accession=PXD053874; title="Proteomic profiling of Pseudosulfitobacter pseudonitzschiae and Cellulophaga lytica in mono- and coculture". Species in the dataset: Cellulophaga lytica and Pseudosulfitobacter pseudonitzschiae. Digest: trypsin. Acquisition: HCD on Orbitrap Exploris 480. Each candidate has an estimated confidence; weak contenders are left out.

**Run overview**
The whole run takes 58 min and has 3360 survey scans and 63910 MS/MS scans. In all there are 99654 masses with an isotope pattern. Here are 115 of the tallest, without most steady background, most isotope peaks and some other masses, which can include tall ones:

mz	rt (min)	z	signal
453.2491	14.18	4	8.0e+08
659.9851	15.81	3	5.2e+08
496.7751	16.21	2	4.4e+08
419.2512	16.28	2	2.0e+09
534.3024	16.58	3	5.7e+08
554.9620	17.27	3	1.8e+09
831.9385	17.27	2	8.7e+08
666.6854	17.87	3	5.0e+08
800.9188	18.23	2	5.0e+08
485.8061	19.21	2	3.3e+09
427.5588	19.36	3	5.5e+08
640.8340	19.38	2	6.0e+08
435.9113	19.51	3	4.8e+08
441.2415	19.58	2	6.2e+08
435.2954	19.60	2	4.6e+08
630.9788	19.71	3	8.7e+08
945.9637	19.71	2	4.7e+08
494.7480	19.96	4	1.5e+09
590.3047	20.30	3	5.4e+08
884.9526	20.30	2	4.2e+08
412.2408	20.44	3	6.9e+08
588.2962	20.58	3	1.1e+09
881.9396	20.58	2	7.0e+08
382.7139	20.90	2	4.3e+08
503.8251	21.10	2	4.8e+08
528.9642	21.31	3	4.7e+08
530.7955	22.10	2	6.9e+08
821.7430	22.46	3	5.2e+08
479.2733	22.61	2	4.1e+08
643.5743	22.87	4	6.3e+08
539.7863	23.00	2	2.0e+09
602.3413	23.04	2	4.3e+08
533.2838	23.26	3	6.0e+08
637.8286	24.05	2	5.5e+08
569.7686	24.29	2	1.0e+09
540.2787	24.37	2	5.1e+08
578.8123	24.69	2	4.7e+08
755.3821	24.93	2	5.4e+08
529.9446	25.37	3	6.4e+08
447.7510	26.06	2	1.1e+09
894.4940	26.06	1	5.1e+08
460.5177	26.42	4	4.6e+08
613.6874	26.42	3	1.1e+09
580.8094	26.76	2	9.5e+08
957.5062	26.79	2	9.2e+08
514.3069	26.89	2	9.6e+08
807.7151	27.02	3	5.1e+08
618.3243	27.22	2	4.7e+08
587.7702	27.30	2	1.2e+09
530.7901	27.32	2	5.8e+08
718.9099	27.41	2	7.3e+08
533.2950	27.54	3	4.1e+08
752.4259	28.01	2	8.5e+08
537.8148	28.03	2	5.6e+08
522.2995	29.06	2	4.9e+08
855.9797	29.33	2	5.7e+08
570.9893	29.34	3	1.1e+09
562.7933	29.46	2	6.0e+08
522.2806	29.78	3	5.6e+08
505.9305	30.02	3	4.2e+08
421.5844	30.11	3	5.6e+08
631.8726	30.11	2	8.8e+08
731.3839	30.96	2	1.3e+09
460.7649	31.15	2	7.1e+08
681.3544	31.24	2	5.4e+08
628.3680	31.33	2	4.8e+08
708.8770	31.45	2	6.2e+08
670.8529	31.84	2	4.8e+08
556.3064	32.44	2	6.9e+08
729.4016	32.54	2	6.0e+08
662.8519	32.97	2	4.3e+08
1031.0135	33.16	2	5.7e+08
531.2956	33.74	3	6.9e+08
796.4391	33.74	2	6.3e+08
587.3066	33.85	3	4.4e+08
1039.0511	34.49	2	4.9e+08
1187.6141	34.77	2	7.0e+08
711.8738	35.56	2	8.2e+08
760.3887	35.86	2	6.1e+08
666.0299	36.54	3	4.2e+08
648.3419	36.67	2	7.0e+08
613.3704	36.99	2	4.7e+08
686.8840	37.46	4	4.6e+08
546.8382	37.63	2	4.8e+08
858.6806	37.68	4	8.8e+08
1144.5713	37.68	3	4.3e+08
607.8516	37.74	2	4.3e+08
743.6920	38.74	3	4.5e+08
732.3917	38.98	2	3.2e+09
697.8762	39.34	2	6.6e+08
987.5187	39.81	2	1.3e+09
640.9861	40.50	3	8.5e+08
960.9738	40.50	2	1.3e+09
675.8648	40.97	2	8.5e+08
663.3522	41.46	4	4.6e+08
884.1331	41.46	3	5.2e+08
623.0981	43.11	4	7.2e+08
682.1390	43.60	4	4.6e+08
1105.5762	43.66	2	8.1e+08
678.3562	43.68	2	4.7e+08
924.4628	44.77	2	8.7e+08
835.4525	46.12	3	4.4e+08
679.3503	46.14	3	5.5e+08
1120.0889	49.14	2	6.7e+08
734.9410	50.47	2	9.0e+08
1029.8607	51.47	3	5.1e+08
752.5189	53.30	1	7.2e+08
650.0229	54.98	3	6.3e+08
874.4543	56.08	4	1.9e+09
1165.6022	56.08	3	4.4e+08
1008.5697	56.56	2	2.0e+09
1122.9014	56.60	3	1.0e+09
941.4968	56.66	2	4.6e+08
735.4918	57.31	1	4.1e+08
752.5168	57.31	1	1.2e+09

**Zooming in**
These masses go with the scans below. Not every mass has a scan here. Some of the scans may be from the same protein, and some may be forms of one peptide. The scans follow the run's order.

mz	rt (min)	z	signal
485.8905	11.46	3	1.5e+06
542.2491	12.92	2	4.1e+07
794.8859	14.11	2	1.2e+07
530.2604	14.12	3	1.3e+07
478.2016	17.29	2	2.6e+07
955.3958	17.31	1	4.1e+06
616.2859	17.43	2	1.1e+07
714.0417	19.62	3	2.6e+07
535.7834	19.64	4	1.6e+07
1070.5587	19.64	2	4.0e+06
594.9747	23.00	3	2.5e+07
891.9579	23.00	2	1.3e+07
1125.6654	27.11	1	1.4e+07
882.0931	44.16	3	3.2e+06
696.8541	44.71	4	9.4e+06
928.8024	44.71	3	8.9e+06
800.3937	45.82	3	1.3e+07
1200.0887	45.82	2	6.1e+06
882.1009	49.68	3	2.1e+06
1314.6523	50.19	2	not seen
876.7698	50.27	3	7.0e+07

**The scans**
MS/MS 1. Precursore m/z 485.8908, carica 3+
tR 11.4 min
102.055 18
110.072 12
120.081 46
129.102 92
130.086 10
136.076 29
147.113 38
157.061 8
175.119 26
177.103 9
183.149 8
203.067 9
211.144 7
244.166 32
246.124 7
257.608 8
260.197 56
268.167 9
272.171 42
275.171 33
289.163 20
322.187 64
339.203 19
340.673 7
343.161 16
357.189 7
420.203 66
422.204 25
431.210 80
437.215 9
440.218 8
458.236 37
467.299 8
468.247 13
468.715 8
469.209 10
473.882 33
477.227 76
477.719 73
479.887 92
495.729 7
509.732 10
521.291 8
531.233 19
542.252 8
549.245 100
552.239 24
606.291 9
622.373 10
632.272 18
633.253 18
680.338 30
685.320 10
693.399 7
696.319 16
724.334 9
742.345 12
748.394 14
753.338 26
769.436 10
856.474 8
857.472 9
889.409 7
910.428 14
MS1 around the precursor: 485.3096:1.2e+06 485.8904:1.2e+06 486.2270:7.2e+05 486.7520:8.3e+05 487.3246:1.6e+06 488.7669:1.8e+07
Peaks accounted for: 549.245 = y4 | 479.887 = prec-H2O^3 | 420.203 = y3 | 120.081 = Imm-F | 175.119 = y1 | 753.338 = y6 | 289.163 = y2 | 531.233 = y4-H2O | 632.272 = b11-H2O^2 | 102.055 = a1 | 696.319 = y5 | 343.161 = b6-H2O^2 | 742.345 = b7-H2O | 509.732 = b9-H2O^2 | 685.320 = b6-H2O | 606.291 = y10^2 | 542.252 = y9^2 | 889.409 = b8-H2O
What it could be: {"EDKKSDGFEMNR": 0.99}
Source protein: Cytochrome c class I (Celly_1057, F0RET1)

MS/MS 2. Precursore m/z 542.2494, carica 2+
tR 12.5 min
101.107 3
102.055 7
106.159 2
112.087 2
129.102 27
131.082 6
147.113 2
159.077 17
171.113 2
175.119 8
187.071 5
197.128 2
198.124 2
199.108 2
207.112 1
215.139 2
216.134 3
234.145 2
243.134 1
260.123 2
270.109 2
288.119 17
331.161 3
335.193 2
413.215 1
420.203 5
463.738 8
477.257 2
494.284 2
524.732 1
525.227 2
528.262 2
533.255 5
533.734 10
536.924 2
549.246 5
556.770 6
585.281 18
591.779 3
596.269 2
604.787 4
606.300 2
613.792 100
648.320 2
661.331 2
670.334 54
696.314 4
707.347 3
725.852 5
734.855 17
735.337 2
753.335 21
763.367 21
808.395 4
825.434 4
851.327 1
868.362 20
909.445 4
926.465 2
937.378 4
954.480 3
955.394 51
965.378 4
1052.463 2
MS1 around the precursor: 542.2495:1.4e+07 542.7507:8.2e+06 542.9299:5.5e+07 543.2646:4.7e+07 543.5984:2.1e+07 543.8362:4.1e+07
Compared with scan 1, the neutral mass is about 372.17 Da lighter. The peaks in common include scan 1's y1, y3, y4, y5 and y6.
Peaks accounted for: 955.394 = y8 | 753.335 = y6 | 868.362 = y7 | 533.734 = prec-NH3^2 | 175.119 = y1 | 102.055 = Imm-E | 420.203 = y3 | 549.246 = y4 | 696.314 = y5 | 937.378 = y8-H2O | 216.134 = b2 | 101.107 = a1 | 331.161 = b3 | 199.108 = b2-NH3 | 112.087 = Imm-R-NH3 | 198.124 = b2-H2O
What it could be: {"KSDGFEMNR": 0.99}
Source protein: Cytochrome c class I (Celly_1057, F0RET1)

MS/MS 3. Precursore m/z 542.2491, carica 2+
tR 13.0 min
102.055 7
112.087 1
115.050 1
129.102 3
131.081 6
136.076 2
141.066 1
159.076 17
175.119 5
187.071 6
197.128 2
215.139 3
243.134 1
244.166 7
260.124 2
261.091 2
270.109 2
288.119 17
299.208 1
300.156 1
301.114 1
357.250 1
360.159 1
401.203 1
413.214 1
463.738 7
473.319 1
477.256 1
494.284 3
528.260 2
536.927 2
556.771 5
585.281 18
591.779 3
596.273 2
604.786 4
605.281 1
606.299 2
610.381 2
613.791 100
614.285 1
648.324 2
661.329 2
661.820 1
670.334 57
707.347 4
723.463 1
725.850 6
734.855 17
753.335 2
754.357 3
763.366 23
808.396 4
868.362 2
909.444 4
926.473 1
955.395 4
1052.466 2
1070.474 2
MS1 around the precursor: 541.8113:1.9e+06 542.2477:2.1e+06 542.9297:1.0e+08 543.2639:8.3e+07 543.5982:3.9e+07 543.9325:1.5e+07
Same precursor as scan 2. Shared peaks include that scan's y1, y6, y7 and y8.
Peaks accounted for: 102.055 = Imm-E | 175.119 = y1 | 955.395 = y8 | 868.362 = y7 | 753.335 = y6 | 112.087 = Imm-R-NH3
What it could be: {"KSDGFEMNR": 0.90}
Source protein: Cytochrome c class I (Celly_1057, F0RET1)
Another precursor seems to contribute: MEVIHKIGR/2 at m/z 541.81, with 261.091 = b2 | 360.159 = b3 | 473.319 = y4 | 610.381 = y5 | 723.463 = y6

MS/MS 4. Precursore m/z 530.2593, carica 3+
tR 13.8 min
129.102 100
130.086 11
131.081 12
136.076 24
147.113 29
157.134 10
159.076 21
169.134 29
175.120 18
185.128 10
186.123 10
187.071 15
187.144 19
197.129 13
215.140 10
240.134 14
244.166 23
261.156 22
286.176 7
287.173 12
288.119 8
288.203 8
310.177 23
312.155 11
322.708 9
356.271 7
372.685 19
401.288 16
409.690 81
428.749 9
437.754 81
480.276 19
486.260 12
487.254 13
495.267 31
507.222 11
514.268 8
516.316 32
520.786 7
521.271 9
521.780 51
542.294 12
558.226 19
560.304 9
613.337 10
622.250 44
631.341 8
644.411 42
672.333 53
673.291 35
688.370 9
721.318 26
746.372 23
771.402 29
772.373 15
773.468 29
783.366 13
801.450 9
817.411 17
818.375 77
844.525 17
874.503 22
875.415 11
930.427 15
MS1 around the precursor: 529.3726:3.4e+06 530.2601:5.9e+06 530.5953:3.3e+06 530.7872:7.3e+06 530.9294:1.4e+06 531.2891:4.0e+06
Peaks accounted for: 129.102 = y1-H2O | 409.690 = y7^2 | 818.375 = y7 | 672.333 = b7 | 622.250 = y5 | 771.402 = b8 | 147.113 = y1 | 721.318 = y6 | 261.156 = y2 | 159.076 = b2 | 558.226 = internal PVDMD | 131.081 = y2^2 | 312.155 = internal PVD | 130.086 = y1-NH3 | 507.222 = y4
What it could be: {"SAAKQEGVPVDMDNK": 0.99}
Source protein: Cytochrome c class I (Celly_1057, F0RET1)
Another precursor seems to contribute: ADTEKDILR/2 at m/z 530.79, with 175.120 = y1 | 187.071 = b2 | 288.119 = b3 | 288.203 = y2 | 401.288 = y3 | 516.316 = y4 | 644.411 = y5 | 874.503 = y7

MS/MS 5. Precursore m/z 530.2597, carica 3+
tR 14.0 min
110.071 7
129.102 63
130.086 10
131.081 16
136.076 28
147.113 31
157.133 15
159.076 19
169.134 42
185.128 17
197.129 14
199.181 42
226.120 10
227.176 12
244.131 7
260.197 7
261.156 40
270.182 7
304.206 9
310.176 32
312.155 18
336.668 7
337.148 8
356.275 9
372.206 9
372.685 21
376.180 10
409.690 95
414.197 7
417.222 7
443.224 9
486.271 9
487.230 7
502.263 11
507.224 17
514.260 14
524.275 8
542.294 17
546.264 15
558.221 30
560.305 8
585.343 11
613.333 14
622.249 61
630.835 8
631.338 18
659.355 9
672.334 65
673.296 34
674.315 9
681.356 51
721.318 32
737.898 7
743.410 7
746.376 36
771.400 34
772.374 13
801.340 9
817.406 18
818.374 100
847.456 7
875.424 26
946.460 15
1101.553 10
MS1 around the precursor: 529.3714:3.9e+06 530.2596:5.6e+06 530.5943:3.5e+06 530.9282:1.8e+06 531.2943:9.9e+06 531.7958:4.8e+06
Same precursor as scan 4 and at about the same time. The peaks in common include that scan's y1, y2, y2^2, y4, y5, y6, y7 and y7^2.
Peaks accounted for: 818.374 = y7 | 409.690 = y7^2 | 672.334 = b7 | 129.102 = y1-H2O | 622.249 = y5 | 169.134 = internal VP-CO | 261.156 = y2 | 771.400 = b8 | 721.318 = y6 | 147.113 = y1 | 558.221 = internal PVDMD | 159.076 = b2 | 312.155 = internal PVD | 507.224 = y4 | 131.081 = y2^2 | 197.129 = internal VP | 130.086 = y1-NH3 | 376.180 = y3 | 486.271 = b5 | 801.340 = y7-NH3 | 443.224 = internal KQEG | 414.197 = internal QEGV | 336.668 = b7^2 | 244.131 = y2-NH3 | 743.410 = a8
What it could be: {"SAAKQEGVPVDMDNK": 0.99}
Source protein: Cytochrome c class I (Celly_1057, F0RET1)

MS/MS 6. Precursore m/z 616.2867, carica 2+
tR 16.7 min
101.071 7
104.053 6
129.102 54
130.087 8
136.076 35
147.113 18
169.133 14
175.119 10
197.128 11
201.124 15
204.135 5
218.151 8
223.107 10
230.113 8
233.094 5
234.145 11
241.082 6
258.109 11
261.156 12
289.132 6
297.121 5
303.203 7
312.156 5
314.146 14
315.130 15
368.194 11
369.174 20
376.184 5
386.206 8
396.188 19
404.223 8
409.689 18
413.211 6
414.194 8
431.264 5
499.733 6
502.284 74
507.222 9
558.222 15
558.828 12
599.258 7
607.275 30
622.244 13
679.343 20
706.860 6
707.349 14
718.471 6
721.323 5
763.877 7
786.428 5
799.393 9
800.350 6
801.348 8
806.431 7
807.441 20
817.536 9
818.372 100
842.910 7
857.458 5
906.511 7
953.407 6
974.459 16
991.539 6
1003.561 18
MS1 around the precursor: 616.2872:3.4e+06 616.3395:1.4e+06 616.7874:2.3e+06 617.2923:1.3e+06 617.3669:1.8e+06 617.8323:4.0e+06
Compared with scan 4, the neutral mass is about 357.20 Da lighter. Recurring here: that scan's y1, y2, y4, y6, y7 and y7^2. Shifted by that mass: that scan's b7 to 315.130 (b3 here), b8 to 414.194 (b4 here).
Peaks accounted for: 818.372 = y7 | 129.102 = y1-H2O | 607.275 = prec-H2O^2 | 396.188 = b4-H2O | 409.689 = y7^2 | 147.113 = y1 | 974.459 = y9 | 315.130 = b3 | 558.222 = internal PVDMD | 169.133 = internal VP-CO | 261.156 = y2 | 258.109 = b2 | 197.128 = internal VP | 507.222 = y4 | 386.206 = a4 | 801.348 = y7-NH3 | 414.194 = b4 | 230.113 = a2 | 130.087 = y1-NH3 | 101.071 = a1 | 104.053 = Imm-M | 241.082 = b2-NH3 | 953.407 = b9-H2O | 721.323 = y6 | 376.184 = y3 | 312.156 = internal PVD | 297.121 = b3-H2O
What it could be: {"QEGVPVDMDNK": 0.99}
Source protein: Cytochrome c class I (Celly_1057, F0RET1)
Another precursor seems to contribute: DLPVKGSSMVAK/2 at m/z 616.34, with 218.151 = y2 | 679.343 = y7 | 807.441 = y8 | 906.511 = y9 | 1003.561 = y10

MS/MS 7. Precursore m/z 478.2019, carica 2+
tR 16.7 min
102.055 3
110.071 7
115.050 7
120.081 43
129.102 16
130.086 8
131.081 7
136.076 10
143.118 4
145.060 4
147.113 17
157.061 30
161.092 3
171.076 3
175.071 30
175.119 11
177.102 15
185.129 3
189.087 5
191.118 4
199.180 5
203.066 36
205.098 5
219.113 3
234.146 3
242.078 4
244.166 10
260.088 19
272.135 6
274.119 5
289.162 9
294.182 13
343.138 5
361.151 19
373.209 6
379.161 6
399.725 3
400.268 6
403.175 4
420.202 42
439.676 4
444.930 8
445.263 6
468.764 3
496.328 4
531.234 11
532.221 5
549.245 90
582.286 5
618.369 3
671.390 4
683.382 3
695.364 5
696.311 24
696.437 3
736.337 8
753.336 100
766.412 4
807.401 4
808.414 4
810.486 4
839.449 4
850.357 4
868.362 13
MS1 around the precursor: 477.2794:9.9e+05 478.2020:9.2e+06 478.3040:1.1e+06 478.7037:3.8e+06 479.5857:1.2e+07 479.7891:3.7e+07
Relative to scan 3, this peptide measures about 128.09 Da lighter. The peaks in common include that scan's y1, y6 and y7.
Peaks accounted for: 753.336 = y6 | 549.245 = y4 | 120.081 = Imm-F | 420.202 = y3 | 203.066 = b2 | 175.071 = a2 | 696.311 = y5 | 260.088 = b3 | 177.102 = internal GF-CO | 868.362 = y7 | 175.119 = y1 | 531.234 = y4-H2O | 289.162 = y2 | 272.135 = y2-NH3 | 205.098 = internal GF | 532.221 = y4-NH3 | 850.357 = y7-H2O | 403.175 = y3-NH3 | 242.078 = b3-H2O | 102.055 = Imm-E
What it could be: {"SDGFEMNR": 0.99}
Source protein: Cytochrome c class I (Celly_1057, F0RET1)

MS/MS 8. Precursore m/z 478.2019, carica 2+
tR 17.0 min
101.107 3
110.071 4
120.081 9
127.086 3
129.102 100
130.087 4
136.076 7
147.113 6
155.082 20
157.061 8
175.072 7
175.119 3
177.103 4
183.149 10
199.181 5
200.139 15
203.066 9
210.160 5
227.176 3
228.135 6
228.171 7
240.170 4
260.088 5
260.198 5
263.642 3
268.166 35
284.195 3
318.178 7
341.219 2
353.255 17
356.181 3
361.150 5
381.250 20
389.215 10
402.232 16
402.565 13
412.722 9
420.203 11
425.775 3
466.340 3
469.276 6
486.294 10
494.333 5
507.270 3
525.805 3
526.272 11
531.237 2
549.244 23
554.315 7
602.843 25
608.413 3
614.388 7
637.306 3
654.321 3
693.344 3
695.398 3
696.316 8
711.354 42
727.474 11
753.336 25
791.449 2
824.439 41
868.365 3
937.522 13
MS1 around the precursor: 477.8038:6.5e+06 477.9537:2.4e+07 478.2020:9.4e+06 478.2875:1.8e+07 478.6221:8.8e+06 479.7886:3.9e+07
The same precursor as scan 7 and at about the same time. The peaks in common include scan 7's b2, b3, y1, y3, y4, y5, y6 and y7.
Peaks accounted for: 753.336 = y6 | 549.244 = y4 | 420.203 = y3 | 120.081 = Imm-F | 203.066 = b2 | 696.316 = y5 | 175.072 = a2 | 260.088 = b3 | 868.365 = y7 | 175.119 = y1 | 531.237 = y4-H2O
What it could be: {"SDGFEMNR": 0.99}
Source protein: Cytochrome c class I (Celly_1057, F0RET1)
Another precursor seems to contribute: KVPGLIIGQHAGGGK/3 at m/z 477.95, with 147.113 = y1 | 228.171 = b2 | 318.178 = y4 | 389.215 = y5 | 526.272 = y6 | 608.413 = b6 | 711.354 = y8 | 824.439 = y9 | 937.522 = y10

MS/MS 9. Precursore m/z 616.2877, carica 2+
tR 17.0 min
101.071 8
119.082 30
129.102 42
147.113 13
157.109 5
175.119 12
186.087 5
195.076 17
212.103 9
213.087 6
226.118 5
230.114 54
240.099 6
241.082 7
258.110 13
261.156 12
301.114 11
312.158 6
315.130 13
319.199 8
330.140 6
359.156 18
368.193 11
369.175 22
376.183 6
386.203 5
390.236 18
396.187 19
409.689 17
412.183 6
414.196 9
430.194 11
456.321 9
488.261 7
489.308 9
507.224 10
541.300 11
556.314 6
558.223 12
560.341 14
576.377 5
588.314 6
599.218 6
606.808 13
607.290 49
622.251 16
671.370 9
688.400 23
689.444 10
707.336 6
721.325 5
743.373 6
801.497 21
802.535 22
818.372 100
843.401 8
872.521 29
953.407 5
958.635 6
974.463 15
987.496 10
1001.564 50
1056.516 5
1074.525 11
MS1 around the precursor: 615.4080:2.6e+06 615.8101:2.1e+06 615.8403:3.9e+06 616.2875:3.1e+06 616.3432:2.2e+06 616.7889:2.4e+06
Same precursor as scan 6 and at about the same time. Recurring here: scan 6's y1, y2, y3, y4, y6, y7, y7^2 and y9.
Peaks accounted for: 818.372 = y7 | 230.114 = a2 | 129.102 = y1-H2O | 396.187 = b4-H2O | 359.156 = y3-NH3 | 409.689 = y7^2 | 622.251 = y5 | 974.463 = y9 | 147.113 = y1 | 315.130 = b3 | 258.110 = b2 | 558.223 = internal PVDMD | 261.156 = y2 | 507.224 = y4 | 414.196 = b4 | 101.071 = a1 | 241.082 = b2-NH3 | 376.183 = y3 | 240.099 = b2-H2O | 312.158 = internal PVD | 707.336 = b7-H2O | 953.407 = b9-H2O | 386.203 = a4 | 721.325 = y6
What it could be: {"QEGVPVDMDNK": 0.99}
Source protein: Cytochrome c class I (Celly_1057, F0RET1)
Another precursor seems to contribute: TQEAIQAVATAK/2 at m/z 615.84, with 319.199 = y3 | 390.236 = y4 | 430.194 = b4 | 489.308 = y5 | 560.341 = y6 | 688.400 = y7 | 872.521 = y9 | 1001.564 = y10

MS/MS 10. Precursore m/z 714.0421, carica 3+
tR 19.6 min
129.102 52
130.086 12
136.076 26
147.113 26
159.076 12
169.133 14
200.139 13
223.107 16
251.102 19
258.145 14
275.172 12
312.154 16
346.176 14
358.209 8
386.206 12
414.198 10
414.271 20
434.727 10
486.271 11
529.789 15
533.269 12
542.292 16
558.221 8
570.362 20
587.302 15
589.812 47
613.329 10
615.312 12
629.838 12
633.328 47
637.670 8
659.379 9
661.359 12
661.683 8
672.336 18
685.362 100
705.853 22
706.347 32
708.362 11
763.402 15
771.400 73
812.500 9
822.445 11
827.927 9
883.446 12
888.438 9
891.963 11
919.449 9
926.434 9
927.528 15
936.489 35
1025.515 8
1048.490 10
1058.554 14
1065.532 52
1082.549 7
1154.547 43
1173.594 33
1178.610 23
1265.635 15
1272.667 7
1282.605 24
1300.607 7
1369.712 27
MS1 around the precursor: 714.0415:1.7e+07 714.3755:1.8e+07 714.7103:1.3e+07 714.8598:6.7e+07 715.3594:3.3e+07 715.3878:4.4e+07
Against scan 5, the neutral mass is about 551.35 Da heavier. The peaks in common include scan 5's b2, b5, b7, b8 and y1. Shifted by that mass: scan 5's y2 to 812.500 (y8 here), y3 to 927.528 (y9 here), y4 to 1058.554 (y10 here), y5 to 1173.594 (y11 here), y6 to 1272.667 (y12 here).
Peaks accounted for: 685.362 = y13^2 | 771.400 = b8 | 129.102 = y1-H2O | 1065.532 = b11-NH3 | 1173.594 = y11 | 1369.712 = y13 | 147.113 = y1 | 414.271 = y4 | 570.362 = y6 | 672.336 = b7 | 312.154 = internal PVD | 927.528 = y9 | 529.789 = y10^2 | 763.402 = y15^2 | 587.302 = y11^2 | 1058.554 = y10 | 200.139 = internal AK | 386.206 = b8^2 | 533.269 = b11-NH3^2 | 130.086 = y1-NH3 | 159.076 = b2 | 615.312 = b6 | 891.963 = y17^2 | 708.362 = prec-NH3^3 | 486.271 = b5 | 414.198 = internal QEGV | 434.727 = b9^2 | 827.927 = y16^2 | 812.500 = y8 | 637.670 = y18^3 | 558.221 = internal PVDMD | 358.209 = b4 | 1272.667 = y12 | 1082.549 = b11
What it could be: {"SAAKQEGVPVDMDNKGVGPIK": 0.99}
Source protein: Cytochrome c class I (Celly_1057, F0RET1)
Another precursor seems to contribute: YSIENYRVEQK/2 at m/z 714.86, with 251.102 = b2 | 275.172 = y2 | 822.445 = y6 | 926.434 = b7 | 936.489 = y7 | 1154.547 = b9 | 1178.610 = y9 | 1282.605 = b10

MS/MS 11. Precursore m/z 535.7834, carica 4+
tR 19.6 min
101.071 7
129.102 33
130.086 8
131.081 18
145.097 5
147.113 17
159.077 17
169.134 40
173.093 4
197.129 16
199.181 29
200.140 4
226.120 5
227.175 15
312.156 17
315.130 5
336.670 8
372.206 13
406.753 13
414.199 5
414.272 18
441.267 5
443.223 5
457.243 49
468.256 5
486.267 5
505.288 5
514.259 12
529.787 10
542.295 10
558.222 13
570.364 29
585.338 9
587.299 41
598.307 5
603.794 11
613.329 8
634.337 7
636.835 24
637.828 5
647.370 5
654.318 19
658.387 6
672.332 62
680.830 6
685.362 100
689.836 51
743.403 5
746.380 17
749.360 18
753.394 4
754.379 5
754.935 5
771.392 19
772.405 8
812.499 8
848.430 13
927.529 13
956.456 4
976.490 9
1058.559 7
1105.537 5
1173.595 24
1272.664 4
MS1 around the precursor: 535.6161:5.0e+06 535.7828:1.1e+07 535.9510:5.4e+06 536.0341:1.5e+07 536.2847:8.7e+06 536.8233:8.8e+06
The same neutral mass as scan 10, in a different charge state and at about the same time. Shared peaks include that scan's y8, y9, y10, y10^2, y11, y11^2, y12 and y13^2.
Peaks accounted for: 685.362 = y13^2 | 672.332 = b7 | 457.243 = y13^3 | 587.299 = y11^2 | 169.134 = internal VP-CO | 129.102 = y1-H2O | 570.364 = y6 | 1173.595 = y11 | 636.835 = y12^2 | 654.318 = b7-H2O | 131.081 = a2 | 414.272 = y4 | 147.113 = y1 | 312.156 = internal PVD | 159.077 = b2 | 197.129 = internal VP | 927.529 = y9 | 558.222 = internal PVDMD | 406.753 = y8^2 | 529.787 = y10^2 | 130.086 = y1-NH3 | 812.499 = y8 | 336.670 = b7^2 | 101.071 = Imm-Q | 1058.559 = y10 | 443.223 = internal KQEG | 315.130 = internal QEG | 754.379 = b8-NH3 | 486.267 = b5 | 468.256 = b5-H2O | 414.199 = internal QEGV | 1272.664 = y12 | 753.394 = b8-H2O | 200.140 = internal AK
What it could be: {"SAAKQEGVPVDMDNKGVGPIK": 0.99}
Source protein: Cytochrome c class I (Celly_1057, F0RET1)
Another precursor seems to contribute: ILATTEQVDEMRAK/3 at m/z 535.62, with 227.175 = b2 | 634.337 = y5 | 749.360 = y6 | 848.430 = y7 | 976.490 = y8 | 1105.537 = y9

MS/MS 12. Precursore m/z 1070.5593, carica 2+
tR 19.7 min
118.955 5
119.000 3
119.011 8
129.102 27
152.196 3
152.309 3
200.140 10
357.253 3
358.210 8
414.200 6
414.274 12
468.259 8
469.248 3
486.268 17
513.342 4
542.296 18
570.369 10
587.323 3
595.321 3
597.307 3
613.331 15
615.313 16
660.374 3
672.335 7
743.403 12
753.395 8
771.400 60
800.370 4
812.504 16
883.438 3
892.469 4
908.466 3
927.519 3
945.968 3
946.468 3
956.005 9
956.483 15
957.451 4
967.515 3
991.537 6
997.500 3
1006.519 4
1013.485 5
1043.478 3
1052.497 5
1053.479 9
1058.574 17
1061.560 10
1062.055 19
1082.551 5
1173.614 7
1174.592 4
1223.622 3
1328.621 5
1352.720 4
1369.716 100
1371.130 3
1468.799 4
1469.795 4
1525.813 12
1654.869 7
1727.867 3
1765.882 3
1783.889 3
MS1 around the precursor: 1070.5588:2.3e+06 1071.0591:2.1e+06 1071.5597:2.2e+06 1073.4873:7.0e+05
The same neutral mass as scan 10, in a different charge state and at about the same time. Shared peaks include that scan's b11, y4, y6, y8, y9, y10, y11 and y13.
Peaks accounted for: 1369.716 = y13 | 771.400 = b8 | 129.102 = y1-H2O | 1062.055 = prec-NH3^2 | 486.268 = b5 | 1058.574 = y10 | 615.313 = b6 | 812.504 = y8 | 414.274 = y4 | 1525.813 = y15 | 570.369 = y6 | 200.140 = internal AK | 1061.560 = prec-H2O^2 | 956.005 = y18^2 | 468.259 = b5-H2O | 753.395 = b8-H2O | 358.210 = b4 | 672.335 = b7 | 1173.614 = y11 | 1654.869 = y16 | 414.200 = internal QEGV | 991.537 = y19^2 | 1328.621 = b13 | 1082.551 = b11 | 1352.720 = y13-NH3 | 513.342 = y5 | 1469.795 = y14+i | 1468.799 = y14 | 357.253 = y3 | 597.307 = b6-H2O | 469.248 = b5-NH3 | 1765.882 = b18-H2O | 967.515 = b10 | 883.438 = b18-H2O^2 | 997.500 = b20^2 | 1783.889 = b18 | 927.519 = y9
What it could be: {"SAAKQEGVPVDMDNKGVGPIK": 0.99}
Source protein: Cytochrome c class I (Celly_1057, F0RET1)

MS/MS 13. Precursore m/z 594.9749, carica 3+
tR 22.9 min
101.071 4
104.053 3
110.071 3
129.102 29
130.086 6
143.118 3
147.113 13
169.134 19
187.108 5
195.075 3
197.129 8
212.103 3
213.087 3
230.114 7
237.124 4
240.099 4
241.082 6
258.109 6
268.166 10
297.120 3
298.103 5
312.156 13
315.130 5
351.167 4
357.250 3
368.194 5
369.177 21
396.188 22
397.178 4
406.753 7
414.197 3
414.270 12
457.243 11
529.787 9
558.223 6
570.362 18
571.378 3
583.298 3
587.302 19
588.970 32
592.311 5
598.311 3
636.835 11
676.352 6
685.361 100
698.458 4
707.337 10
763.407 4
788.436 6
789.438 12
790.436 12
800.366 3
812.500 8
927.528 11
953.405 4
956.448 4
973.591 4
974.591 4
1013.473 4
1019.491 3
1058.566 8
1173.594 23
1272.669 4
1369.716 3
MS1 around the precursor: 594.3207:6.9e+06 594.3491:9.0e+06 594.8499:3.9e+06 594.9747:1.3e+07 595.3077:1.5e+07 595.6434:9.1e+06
Compared with scan 12, the neutral mass is about 357.20 Da lighter. The peaks in common include that scan's y3, y4, y6, y8, y9, y10, y11 and y13. Shifted by that mass: scan 12's b6 to 258.109 (b2 here), b7 to 315.130 (b3 here), b8 to 414.197 (b4 here).
Peaks accounted for: 685.361 = y13^2 | 588.970 = prec-H2O^3 | 129.102 = y1-H2O | 1173.594 = y11 | 396.188 = b4-H2O | 169.134 = internal VP-CO | 587.302 = y11^2 | 570.362 = y6 | 147.113 = y1 | 312.156 = internal PVD | 414.270 = y4 | 927.528 = y9 | 636.835 = y12^2 | 707.337 = b7-H2O | 268.166 = internal GPI | 529.787 = y10^2 | 197.129 = internal VP | 812.500 = y8 | 1058.566 = y10 | 230.114 = a2 | 406.753 = y8^2 | 558.223 = internal PVDMD | 130.086 = y1-NH3 | 676.352 = y13-H2O^2 | 241.082 = b2-NH3 | 258.109 = b2 | 315.130 = b3 | 592.311 = b6-H2O | 298.103 = b3-NH3 | 763.407 = y15^2 | 1272.669 = y12 | 240.099 = b2-H2O | 101.071 = a1 | 698.458 = y7 | 953.405 = b9-H2O | 357.250 = y3 | 414.197 = b4 | 104.053 = Imm-M | 297.120 = b3-H2O | 1369.716 = y13
What it could be: {"QEGVPVDMDNKGVGPIK": 0.99}
Source protein: Cytochrome c class I (Celly_1057, F0RET1)

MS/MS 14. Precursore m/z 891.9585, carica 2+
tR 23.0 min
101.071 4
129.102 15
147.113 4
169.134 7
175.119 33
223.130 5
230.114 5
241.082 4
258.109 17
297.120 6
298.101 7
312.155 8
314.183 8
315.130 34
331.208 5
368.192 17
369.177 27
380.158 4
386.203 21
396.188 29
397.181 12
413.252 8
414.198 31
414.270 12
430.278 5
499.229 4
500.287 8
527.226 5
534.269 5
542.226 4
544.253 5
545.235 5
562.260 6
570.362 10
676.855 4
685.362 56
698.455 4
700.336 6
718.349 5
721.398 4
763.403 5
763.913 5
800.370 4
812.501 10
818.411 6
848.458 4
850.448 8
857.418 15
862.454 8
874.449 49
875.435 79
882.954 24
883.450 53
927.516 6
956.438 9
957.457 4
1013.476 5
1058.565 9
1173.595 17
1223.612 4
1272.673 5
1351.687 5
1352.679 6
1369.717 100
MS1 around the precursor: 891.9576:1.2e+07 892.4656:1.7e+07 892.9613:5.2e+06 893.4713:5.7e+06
Same neutral mass as scan 13, in a different charge state and at about the same time. Recurring here: scan 13's y7, y8, y10, y11, y12, y13, y13^2 and y15^2.
Peaks accounted for: 1369.717 = y13 | 685.362 = y13^2 | 883.450 = prec-NH3^2 | 315.130 = b3 | 414.198 = b4 | 396.188 = b4-H2O | 882.954 = prec-H2O^2 | 386.203 = a4 | 1173.595 = y11 | 258.109 = b2 | 129.102 = y1-H2O | 414.270 = y4 | 570.362 = y6 | 812.501 = y8 | 1058.565 = y10 | 312.155 = internal PVD | 298.101 = b3-NH3 | 297.120 = b3-H2O | 1352.679 = y13-NH3 | 1272.673 = y12 | 230.114 = a2 | 763.403 = y15^2 | 147.113 = y1 | 241.082 = b2-NH3 | 698.455 = y7 | 676.855 = y13-NH3^2 | 101.071 = a1
What it could be: {"QEGVPVDMDNKGVGPIK": 0.99}
Source protein: Cytochrome c class I (Celly_1057, F0RET1)

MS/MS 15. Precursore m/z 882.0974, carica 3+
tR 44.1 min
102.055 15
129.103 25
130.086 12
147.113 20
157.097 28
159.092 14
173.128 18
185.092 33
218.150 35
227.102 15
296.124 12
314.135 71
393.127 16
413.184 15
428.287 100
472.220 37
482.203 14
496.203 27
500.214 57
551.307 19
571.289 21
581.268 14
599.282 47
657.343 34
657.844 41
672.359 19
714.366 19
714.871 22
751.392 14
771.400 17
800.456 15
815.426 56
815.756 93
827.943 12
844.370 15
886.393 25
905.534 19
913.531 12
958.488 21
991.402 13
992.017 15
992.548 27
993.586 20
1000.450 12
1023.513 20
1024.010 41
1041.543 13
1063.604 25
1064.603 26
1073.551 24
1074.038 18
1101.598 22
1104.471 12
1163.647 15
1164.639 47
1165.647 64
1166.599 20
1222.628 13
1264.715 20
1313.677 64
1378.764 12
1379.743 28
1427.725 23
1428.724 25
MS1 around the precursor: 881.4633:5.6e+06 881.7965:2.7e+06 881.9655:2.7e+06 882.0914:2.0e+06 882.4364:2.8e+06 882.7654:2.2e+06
Peaks accounted for: 428.287 = y4 | 314.135 = b3 | 1313.677 = y12 | 500.214 = b4 | 599.282 = b5 | 1024.010 = y18^2+i | 657.844 = y12^2+i | 472.220 = a4 | 218.150 = y2 | 657.343 = y12^2 | 185.092 = b2 | 157.097 = a2 | 129.103 = y1-H2O | 1428.724 = y13+i | 1427.725 = y13 | 714.871 = y13^2+i | 1101.598 = y10 | 571.289 = a5 | 1023.513 = y18^2 | 147.113 = y1 | 672.359 = y6 | 551.307 = y10^2 | 714.366 = y13^2 | 393.127 = internal MNM[+15.9949] | 844.370 = b7 | 413.184 = internal PEW | 227.102 = internal PE | 800.456 = y7 | 102.055 = Imm-E | 482.203 = b4-H2O | 159.092 = Imm-W | 581.268 = b5-H2O | 991.402 = b8 | 296.124 = b3-H2O | 130.086 = y1-NH3 | 913.531 = y8
What it could be: {"SPEWVMNM[+15.9949]ILNPDGMLKEDPIAK": 0.90, "SPEWVM[+15.9949]NMILNPDGMLKEDPIAK": 0.05}
Source protein: Cytochrome c class I (Celly_1057, F0RET1)

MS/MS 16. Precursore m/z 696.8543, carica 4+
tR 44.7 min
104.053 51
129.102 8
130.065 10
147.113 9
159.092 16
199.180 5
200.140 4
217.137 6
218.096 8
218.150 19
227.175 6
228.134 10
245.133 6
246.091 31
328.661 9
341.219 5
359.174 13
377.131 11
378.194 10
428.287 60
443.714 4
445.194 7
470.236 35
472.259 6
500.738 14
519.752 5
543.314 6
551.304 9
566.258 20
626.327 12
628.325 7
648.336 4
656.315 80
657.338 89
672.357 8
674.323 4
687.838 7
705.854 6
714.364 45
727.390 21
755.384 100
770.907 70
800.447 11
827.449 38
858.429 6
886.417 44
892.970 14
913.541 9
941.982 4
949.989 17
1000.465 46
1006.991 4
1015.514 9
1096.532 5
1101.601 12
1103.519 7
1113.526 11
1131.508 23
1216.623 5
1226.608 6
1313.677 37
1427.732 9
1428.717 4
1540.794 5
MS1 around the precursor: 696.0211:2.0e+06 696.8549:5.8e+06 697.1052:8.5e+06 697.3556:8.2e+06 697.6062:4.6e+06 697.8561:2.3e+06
Compared with scan 15, the neutral mass is about 140.12 Da heavier. The peaks in common include scan 15's y7, y8, y10, y10^2, y12, y12^2, y13 and y13^2. Moved by the same mass: that scan's b8 to 1131.508 (b9 here).
Peaks accounted for: 755.384 = b6 | 657.338 = y12^2 | 656.315 = b5 | 770.907 = y14^2 | 428.287 = y4 | 104.053 = Imm-M | 1000.465 = b8 | 714.364 = y13^2 | 886.417 = b7 | 827.449 = y15^2 | 1313.677 = y12 | 470.236 = b4 | 246.091 = internal MN | 1131.508 = b9 | 727.390 = a6 | 566.258 = b9^2 | 218.150 = y2 | 949.989 = y17^2 | 159.092 = Imm-W | 500.738 = b8^2 | 892.970 = y16^2 | 359.174 = internal NMI | 1101.601 = y10 | 800.447 = y7 | 377.131 = internal MNM | 228.134 = internal LN | 378.194 = b6^2 | 1427.732 = y13 | 551.304 = y10^2 | 1015.514 = y18^2 | 328.661 = b5^2 | 147.113 = y1 | 913.541 = y8 | 672.357 = y6 | 129.102 = y1-H2O | 218.096 = internal MN-CO | 628.325 = a5 | 1103.519 = a9 | 705.854 = y13-NH3^2 | 858.429 = a7 | 217.137 = internal MI-CO | 227.175 = internal IL | 543.314 = y5 | 472.259 = internal NMIL | 245.133 = internal MI | 341.219 = internal ILN | 1216.623 = y11 | 1540.794 = y14 | 199.180 = internal IL-CO | 1006.991 = y18-NH3^2 | 443.714 = b7^2 | 200.140 = y2-H2O | 648.336 = y12-H2O^2
What it could be: {"RSPEWVMNMILNPDGMLKEDPIAK": 0.99}
Source protein: Cytochrome c class I (Celly_1057, F0RET1)

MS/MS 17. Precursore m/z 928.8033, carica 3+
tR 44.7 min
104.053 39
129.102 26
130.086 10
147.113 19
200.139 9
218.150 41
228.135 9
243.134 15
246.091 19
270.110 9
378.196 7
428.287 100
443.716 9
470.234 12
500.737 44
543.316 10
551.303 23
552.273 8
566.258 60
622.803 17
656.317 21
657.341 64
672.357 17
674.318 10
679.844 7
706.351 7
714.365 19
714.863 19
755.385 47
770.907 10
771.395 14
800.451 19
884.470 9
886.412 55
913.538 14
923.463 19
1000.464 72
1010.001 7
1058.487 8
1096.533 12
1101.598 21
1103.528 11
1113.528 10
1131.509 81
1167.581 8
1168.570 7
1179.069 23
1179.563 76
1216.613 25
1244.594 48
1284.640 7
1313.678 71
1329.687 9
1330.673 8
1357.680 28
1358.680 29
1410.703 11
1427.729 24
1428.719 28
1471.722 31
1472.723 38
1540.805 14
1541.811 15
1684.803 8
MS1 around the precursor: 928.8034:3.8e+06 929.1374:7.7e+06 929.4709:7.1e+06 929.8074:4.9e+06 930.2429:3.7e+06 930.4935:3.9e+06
The same neutral mass as scan 16, in a different charge state and at about the same time. The peaks in common include scan 16's y10, y10^2, y12, y12^2, y13, y13^2, y14 and y14^2.
Peaks accounted for: 428.287 = y4 | 1131.509 = b9 | 1000.464 = b8 | 1313.678 = y12 | 657.341 = y12^2 | 566.258 = b9^2 | 1244.594 = b10 | 755.385 = b6 | 500.737 = b8^2 | 218.150 = y2 | 104.053 = Imm-M | 1472.723 = b12+i | 1471.722 = b12 | 1358.680 = b11+i | 1357.680 = b11 | 129.102 = y1-H2O | 1427.729 = y13 | 551.303 = y10^2 | 1179.069 = b20^2 | 656.317 = b5 | 1101.598 = y10 | 714.863 = y13^2+i | 147.113 = y1 | 800.451 = y7 | 246.091 = internal MN | 714.365 = y13^2 | 672.357 = y6 | 622.803 = b10^2 | 1541.811 = y14+i | 913.538 = y8 | 1540.805 = y14 | 470.234 = b4 | 1410.703 = y13-NH3 | 130.086 = y1-NH3 | 770.907 = y14^2 | 543.316 = y5 | 443.716 = b7^2 | 1329.687 = a11 | 228.135 = internal LN | 200.139 = y2-H2O | 270.110 = internal PDG | 378.196 = b6^2
What it could be: {"RSPEWVMNMILNPDGMLKEDPIAK": 0.99}
Source protein: Cytochrome c class I (Celly_1057, F0RET1)

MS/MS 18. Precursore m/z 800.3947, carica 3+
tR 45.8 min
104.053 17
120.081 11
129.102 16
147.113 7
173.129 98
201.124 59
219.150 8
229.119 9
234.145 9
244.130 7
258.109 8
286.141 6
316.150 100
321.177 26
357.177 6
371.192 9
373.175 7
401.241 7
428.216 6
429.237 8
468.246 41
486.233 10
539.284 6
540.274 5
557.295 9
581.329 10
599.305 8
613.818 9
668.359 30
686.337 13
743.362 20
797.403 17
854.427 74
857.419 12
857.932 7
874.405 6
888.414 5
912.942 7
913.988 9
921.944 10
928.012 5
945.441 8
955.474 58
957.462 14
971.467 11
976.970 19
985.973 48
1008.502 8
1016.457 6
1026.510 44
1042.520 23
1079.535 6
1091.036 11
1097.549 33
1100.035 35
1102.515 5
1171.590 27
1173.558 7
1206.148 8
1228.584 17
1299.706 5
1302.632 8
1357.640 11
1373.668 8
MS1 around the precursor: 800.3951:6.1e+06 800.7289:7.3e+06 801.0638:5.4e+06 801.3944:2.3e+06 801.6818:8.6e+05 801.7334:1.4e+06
Peaks accounted for: 316.150 = b3 | 173.129 = a2 | 854.427 = y8 | 201.124 = b2 | 955.474 = y9 | 985.973 = y19^2 | 1026.510 = y10 | 468.246 = y4 | 1100.035 = y21^2 | 1097.549 = y11 | 668.359 = y6 | 1171.590 = b11 | 321.177 = y3 | 1042.520 = y20^2 | 743.362 = y14^2 | 976.970 = y19-H2O^2 | 104.053 = Imm-M | 797.403 = y7 | 1228.584 = y12 | 129.102 = y1-H2O | 957.462 = y18^2 | 686.337 = b7 | 857.419 = y16^2 | 1091.036 = y21-H2O^2 | 120.081 = Imm-F | 1357.640 = y13 | 921.944 = y17^2 | 581.329 = y5 | 234.145 = y2 | 229.119 = internal LD | 557.295 = b6 | 371.192 = internal LGAE | 1373.668 = b13 | 1008.502 = y10-H2O | 429.237 = b4 | 258.109 = internal GAE | 1302.632 = b12 | 912.942 = y17-H2O^2 | 401.241 = a4 | 244.130 = internal DK | 147.113 = y1 | 373.175 = internal DKE | 1079.535 = y11-H2O | 539.284 = b6-H2O | 286.141 = internal DLG | 357.177 = internal DLGA | 540.274 = y11-H2O^2
What it could be: {"SLDLGAEIDKEMAATGESIFSSK": 0.99}
Source protein: Cytochrome c class I (Celly_1057, F0RET1)

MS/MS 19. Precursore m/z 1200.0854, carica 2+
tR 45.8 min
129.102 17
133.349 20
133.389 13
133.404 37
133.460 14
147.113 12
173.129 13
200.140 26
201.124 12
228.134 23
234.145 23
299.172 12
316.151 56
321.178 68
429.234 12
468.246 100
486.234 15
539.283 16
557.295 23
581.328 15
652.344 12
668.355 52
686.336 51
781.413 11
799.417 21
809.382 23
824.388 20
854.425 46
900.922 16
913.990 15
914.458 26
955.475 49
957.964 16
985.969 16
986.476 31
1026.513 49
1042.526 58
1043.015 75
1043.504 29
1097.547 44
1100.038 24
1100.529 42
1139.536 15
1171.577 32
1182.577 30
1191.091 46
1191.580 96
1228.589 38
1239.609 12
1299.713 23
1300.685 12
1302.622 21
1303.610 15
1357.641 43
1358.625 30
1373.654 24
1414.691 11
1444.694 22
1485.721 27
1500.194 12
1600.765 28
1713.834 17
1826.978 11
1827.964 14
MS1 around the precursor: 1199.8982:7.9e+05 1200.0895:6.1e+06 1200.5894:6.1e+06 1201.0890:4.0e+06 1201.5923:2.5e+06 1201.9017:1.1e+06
The same neutral mass as scan 18, in a different charge state and at about the same time. Recurring here: scan 18's y8, y9, y10, y11, y12, y13, y19^2 and y21^2.
Peaks accounted for: 468.246 = y4 | 1191.580 = prec-NH3^2 | 321.178 = y3 | 1042.526 = b10 | 316.151 = b3 | 668.355 = y6 | 686.336 = b7 | 1026.513 = y10 | 955.475 = y9 | 1191.091 = prec-H2O^2 | 854.425 = y8 | 1097.547 = y11 | 1357.641 = y13 | 1228.589 = y12 | 1171.577 = b11 | 986.476 = y19^2+i | 1600.765 = y15 | 1485.721 = y14 | 914.458 = b9 | 1100.038 = y21^2 | 1373.654 = b13 | 557.295 = b6 | 234.145 = y2 | 1444.694 = b14 | 799.417 = b8 | 1302.622 = b12 | 129.102 = y1-H2O | 1713.834 = y16 | 957.964 = b19-NH3^2 | 900.922 = b18-H2O^2 | 539.283 = b6-H2O | 985.969 = y19^2 | 581.328 = y5 | 173.129 = a2 | 201.124 = b2 | 429.234 = b4 | 147.113 = y1 | 781.413 = b8-H2O
What it could be: {"SLDLGAEIDKEMAATGESIFSSK": 0.99}
Source protein: Cytochrome c class I (Celly_1057, F0RET1)

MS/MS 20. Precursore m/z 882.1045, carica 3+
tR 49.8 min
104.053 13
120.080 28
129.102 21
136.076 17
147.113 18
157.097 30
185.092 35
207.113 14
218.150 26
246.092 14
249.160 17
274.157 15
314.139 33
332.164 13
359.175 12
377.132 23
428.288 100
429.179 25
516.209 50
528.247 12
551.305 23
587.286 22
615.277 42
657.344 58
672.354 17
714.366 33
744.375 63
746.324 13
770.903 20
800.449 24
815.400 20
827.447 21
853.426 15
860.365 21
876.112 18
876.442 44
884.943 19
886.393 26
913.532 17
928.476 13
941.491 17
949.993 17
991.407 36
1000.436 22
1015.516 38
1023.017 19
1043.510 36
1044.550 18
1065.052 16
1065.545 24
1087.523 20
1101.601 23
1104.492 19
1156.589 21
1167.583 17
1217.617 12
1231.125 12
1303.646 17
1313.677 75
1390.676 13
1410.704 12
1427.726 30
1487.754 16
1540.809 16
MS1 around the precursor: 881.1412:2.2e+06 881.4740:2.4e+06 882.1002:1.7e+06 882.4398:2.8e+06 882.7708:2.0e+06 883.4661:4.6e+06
The same precursor as scan 15, but 6 min later. A modification may sit on another residue here, which would move the fragments between the two sites. Recurring here: scan 15's y7, y8, y10, y10^2, y12, y12^2, y13 and y13^2.
Peaks accounted for: 428.288 = y4 | 1313.677 = y12 | 657.344 = y12^2 | 516.209 = b4 | 876.442 = prec-H2O^3+i | 615.277 = b5 | 1015.516 = y18^2 | 991.407 = b8 | 185.092 = b2 | 714.366 = y13^2 | 314.139 = b3 | 157.097 = a2 | 1427.726 = y13 | 218.150 = y2 | 429.179 = internal PEW[+15.9949] | 800.449 = y7 | 1065.545 = y19^2+i | 551.305 = y10^2 | 1101.601 = y10 | 377.132 = internal MNM | 587.286 = a5 | 129.102 = y1-H2O | 827.447 = y15^2 | 860.365 = b7 | 770.903 = y14^2 | 1104.492 = b9 | 147.113 = y1 | 876.112 = prec-H2O^3 | 949.993 = y17^2 | 672.354 = y6 | 941.491 = y17-NH3^2 | 913.532 = y8 | 1065.052 = y19^2 | 1540.809 = y14 | 246.092 = internal MN | 104.053 = Imm-M | 746.324 = b6 | 359.175 = internal NMI | 528.247 = internal PEW[+15.9949]V | 1410.704 = y13-NH3
What it could be: {"SPEW[+15.9949]VMNMILNPDGMLKEDPIAK": 0.99}
Source protein: Cytochrome c class I (Celly_1057, F0RET1)

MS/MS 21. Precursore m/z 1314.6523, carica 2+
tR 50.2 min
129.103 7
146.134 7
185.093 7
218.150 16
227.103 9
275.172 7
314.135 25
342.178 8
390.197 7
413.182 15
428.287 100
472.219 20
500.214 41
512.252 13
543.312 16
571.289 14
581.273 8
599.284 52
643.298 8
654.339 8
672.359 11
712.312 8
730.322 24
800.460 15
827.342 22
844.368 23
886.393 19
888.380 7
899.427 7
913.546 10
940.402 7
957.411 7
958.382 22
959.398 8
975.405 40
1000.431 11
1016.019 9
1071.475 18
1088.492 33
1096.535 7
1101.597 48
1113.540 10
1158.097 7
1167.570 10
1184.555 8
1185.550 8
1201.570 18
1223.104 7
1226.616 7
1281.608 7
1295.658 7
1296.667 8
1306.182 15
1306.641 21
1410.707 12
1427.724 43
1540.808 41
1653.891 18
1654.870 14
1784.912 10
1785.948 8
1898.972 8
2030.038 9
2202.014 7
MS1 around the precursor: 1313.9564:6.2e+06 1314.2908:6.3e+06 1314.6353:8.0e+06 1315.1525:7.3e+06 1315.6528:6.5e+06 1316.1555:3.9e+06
Against scan 15, this peptide measures about 15.98 Da lighter. Recurring here: scan 15's b7, y2, y4, y6, y7, y8, y10 and y13. Shifted by that mass: that scan's b8 to 975.405.
Peaks accounted for: 428.287 = y4 | 599.284 = b5 | 1101.597 = y10 | 1427.724 = y13 | 1540.808 = y14 | 500.214 = b4 | 975.405 = b8 | 1088.492 = b9 | 314.135 = b3 | 730.322 = b6 | 844.368 = b7 | 958.382 = b8-NH3 | 827.342 = b7-NH3 | 472.219 = a4 | 1201.570 = b10 | 1653.891 = y15 | 1071.475 = b9-NH3 | 543.312 = y5 | 218.150 = y2 | 800.460 = y7 | 413.182 = internal PEW | 571.289 = a5 | 512.252 = internal PEWV | 1410.707 = y13-NH3 | 672.359 = y6 | 1784.912 = y16 | 913.546 = y8 | 227.103 = internal PE | 2030.038 = y18 | 1898.972 = y17 | 581.273 = b5-H2O | 1296.667 = y12-NH3 | 1185.550 = b10-NH3+i | 1184.555 = b10-NH3 | 654.339 = y6-H2O | 712.312 = b6-H2O | 957.411 = b8-H2O | 129.103 = y1-H2O | 1295.658 = y12-H2O | 1158.097 = y20^2 | 185.093 = b2
What it could be: {"SPEWVMNMILNPDGMLKEDPIAK": 0.99}
Source protein: Cytochrome c class I (Celly_1057, F0RET1)

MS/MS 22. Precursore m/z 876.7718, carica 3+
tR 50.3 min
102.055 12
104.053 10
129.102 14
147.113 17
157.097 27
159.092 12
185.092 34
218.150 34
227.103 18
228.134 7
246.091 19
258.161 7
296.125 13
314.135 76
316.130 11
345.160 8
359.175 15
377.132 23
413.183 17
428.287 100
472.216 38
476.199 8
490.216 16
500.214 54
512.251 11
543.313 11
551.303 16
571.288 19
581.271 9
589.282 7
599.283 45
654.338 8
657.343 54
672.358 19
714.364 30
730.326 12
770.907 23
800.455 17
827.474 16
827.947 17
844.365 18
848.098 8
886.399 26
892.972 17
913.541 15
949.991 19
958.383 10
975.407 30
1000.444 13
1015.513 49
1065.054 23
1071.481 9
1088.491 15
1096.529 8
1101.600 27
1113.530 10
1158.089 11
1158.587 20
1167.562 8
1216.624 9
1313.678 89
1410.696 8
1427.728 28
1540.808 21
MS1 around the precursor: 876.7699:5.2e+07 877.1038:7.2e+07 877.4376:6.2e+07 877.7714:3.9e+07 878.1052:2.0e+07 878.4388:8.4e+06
The same neutral mass as scan 21, at another charge and at about the same time. The peaks in common include that scan's y5, y6, y7, y8, y10, y13, y14 and y20^2.
Peaks accounted for: 428.287 = y4 | 1313.678 = y12 | 314.135 = b3 | 500.214 = b4 | 657.343 = y12^2 | 1015.513 = y18^2 | 599.283 = b5 | 218.150 = y2 | 185.092 = b2 | 975.407 = b8 | 714.364 = y13^2 | 1427.728 = y13 | 1101.600 = y10 | 157.097 = a2 | 1065.054 = y19^2 | 770.907 = y14^2 | 377.132 = internal MNM | 1540.808 = y14 | 1158.587 = y20^2+i | 949.991 = y17^2 | 246.091 = internal MN | 571.288 = a5 | 672.358 = y6 | 227.103 = internal PE | 844.365 = b7 | 800.455 = y7 | 892.972 = y16^2 | 147.113 = y1 | 413.183 = internal PEW | 551.303 = y10^2 | 490.216 = internal MNMI | 1088.491 = b9 | 913.541 = y8 | 359.175 = internal NMI | 129.102 = y1-H2O | 296.125 = b3-H2O | 159.092 = Imm-W | 730.326 = b6 | 102.055 = Imm-E | 316.130 = internal EW | 512.251 = internal PEWV | 543.313 = y5 | 1158.089 = y20^2 | 104.053 = Imm-M | 958.383 = b8-NH3 | 1216.624 = y11 | 581.271 = b5-H2O | 345.160 = internal VMN | 476.199 = internal VMNM | 1410.696 = y13-NH3 | 228.134 = internal LN
What it could be: {"SPEWVMNMILNPDGMLKEDPIAK": 0.99}
Source protein: Cytochrome c class I (Celly_1057, F0RET1)

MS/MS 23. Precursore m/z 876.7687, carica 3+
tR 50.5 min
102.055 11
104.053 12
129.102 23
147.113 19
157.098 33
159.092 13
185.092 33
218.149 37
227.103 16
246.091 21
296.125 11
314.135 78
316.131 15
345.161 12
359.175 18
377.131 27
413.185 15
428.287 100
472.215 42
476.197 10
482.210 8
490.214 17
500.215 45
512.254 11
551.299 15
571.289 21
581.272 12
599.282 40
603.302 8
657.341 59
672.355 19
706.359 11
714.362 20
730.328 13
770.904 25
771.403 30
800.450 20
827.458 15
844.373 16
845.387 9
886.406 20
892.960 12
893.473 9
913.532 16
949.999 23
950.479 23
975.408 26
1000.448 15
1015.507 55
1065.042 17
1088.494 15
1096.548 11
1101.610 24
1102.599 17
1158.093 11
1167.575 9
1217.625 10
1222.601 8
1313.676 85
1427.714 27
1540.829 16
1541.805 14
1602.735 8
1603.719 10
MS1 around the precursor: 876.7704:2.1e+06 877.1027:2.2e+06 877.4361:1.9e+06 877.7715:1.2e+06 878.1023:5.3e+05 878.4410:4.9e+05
Same neutral mass as scan 21, in a different charge state and at about the same time. Shared peaks include scan 21's y4, y6, y7, y8, y10, y13, y14 and y20^2.
Peaks accounted for: 428.287 = y4 | 1313.676 = y12 | 314.135 = b3 | 657.341 = y12^2 | 1015.507 = y18^2 | 500.215 = b4 | 599.282 = b5 | 218.149 = y2 | 157.098 = a2 | 185.092 = b2 | 771.403 = y14^2+i | 1427.714 = y13 | 377.131 = internal MNM | 975.408 = b8 | 770.904 = y14^2 | 1101.610 = y10 | 129.102 = y1-H2O | 949.999 = y17^2 | 571.289 = a5 | 246.091 = internal MN | 800.450 = y7 | 714.362 = y13^2 | 147.113 = y1 | 672.355 = y6 | 359.175 = internal NMI | 1065.042 = y19^2 | 490.214 = internal MNMI | 227.103 = internal PE | 844.373 = b7 | 1540.829 = y14 | 913.532 = y8 | 551.299 = y10^2 | 1088.494 = b9 | 413.185 = internal PEW | 316.131 = internal EW | 827.458 = y15^2 | 730.328 = b6 | 159.092 = Imm-W | 892.960 = y16^2 | 104.053 = Imm-M | 581.272 = b5-H2O | 345.161 = internal VMN | 1158.093 = y20^2 | 296.125 = b3-H2O | 102.055 = Imm-E | 512.254 = internal PEWV | 476.197 = internal VMNM | 1222.601 = y21^2 | 482.210 = b4-H2O
What it could be: {"SPEWVMNMILNPDGMLKEDPIAK": 0.99}
Source protein: Cytochrome c class I (Celly_1057, F0RET1)

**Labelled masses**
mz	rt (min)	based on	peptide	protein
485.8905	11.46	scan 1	EDKKSDGFEMNR	Cytochrome c class I (F0RET1)
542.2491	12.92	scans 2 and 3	KSDGFEMNR	Cytochrome c class I (F0RET1)
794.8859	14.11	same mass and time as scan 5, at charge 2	SAAKQEGVPVDMDNK	Cytochrome c class I (F0RET1)
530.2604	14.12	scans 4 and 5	SAAKQEGVPVDMDNK	Cytochrome c class I (F0RET1)
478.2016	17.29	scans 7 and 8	SDGFEMNR	Cytochrome c class I (F0RET1)
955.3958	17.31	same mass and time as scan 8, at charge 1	SDGFEMNR	Cytochrome c class I (F0RET1)
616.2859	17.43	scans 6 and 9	QEGVPVDMDNK	Cytochrome c class I (F0RET1)
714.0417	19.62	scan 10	SAAKQEGVPVDMDNKGVGPIK	Cytochrome c class I (F0RET1)
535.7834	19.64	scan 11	SAAKQEGVPVDMDNKGVGPIK	Cytochrome c class I (F0RET1)
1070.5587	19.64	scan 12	SAAKQEGVPVDMDNKGVGPIK	Cytochrome c class I (F0RET1)
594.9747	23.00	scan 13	QEGVPVDMDNKGVGPIK	Cytochrome c class I (F0RET1)
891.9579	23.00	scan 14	QEGVPVDMDNKGVGPIK	Cytochrome c class I (F0RET1)
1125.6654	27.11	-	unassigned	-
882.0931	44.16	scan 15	SPEWVMNM[+15.9949]ILNPDGMLKEDPIAK (site uncertain)	Cytochrome c class I (F0RET1)
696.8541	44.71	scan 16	RSPEWVMNMILNPDGMLKEDPIAK	Cytochrome c class I (F0RET1)
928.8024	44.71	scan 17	RSPEWVMNMILNPDGMLKEDPIAK	Cytochrome c class I (F0RET1)
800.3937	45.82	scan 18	SLDLGAEIDKEMAATGESIFSSK	Cytochrome c class I (F0RET1)
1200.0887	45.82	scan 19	SLDLGAEIDKEMAATGESIFSSK	Cytochrome c class I (F0RET1)
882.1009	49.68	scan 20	SPEW[+15.9949]VMNMILNPDGMLKEDPIAK	Cytochrome c class I (F0RET1)
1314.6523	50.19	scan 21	SPEWVMNMILNPDGMLKEDPIAK	Cytochrome c class I (F0RET1)
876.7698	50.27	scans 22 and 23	SPEWVMNMILNPDGMLKEDPIAK	Cytochrome c class I (F0RET1)

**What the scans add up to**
- Scans 1, 2, 3, 4, 5, 6, 7, 8, 9, 10, 11, 12, 13, 14, 15, 16, 17, 18, 19, 20, 21, 22 and 23: 10 peptides of Cytochrome c class I (Celly_1057, F0RET1). These scans cover residues 22-33, 40-83 and 106-129 of its 160 residues.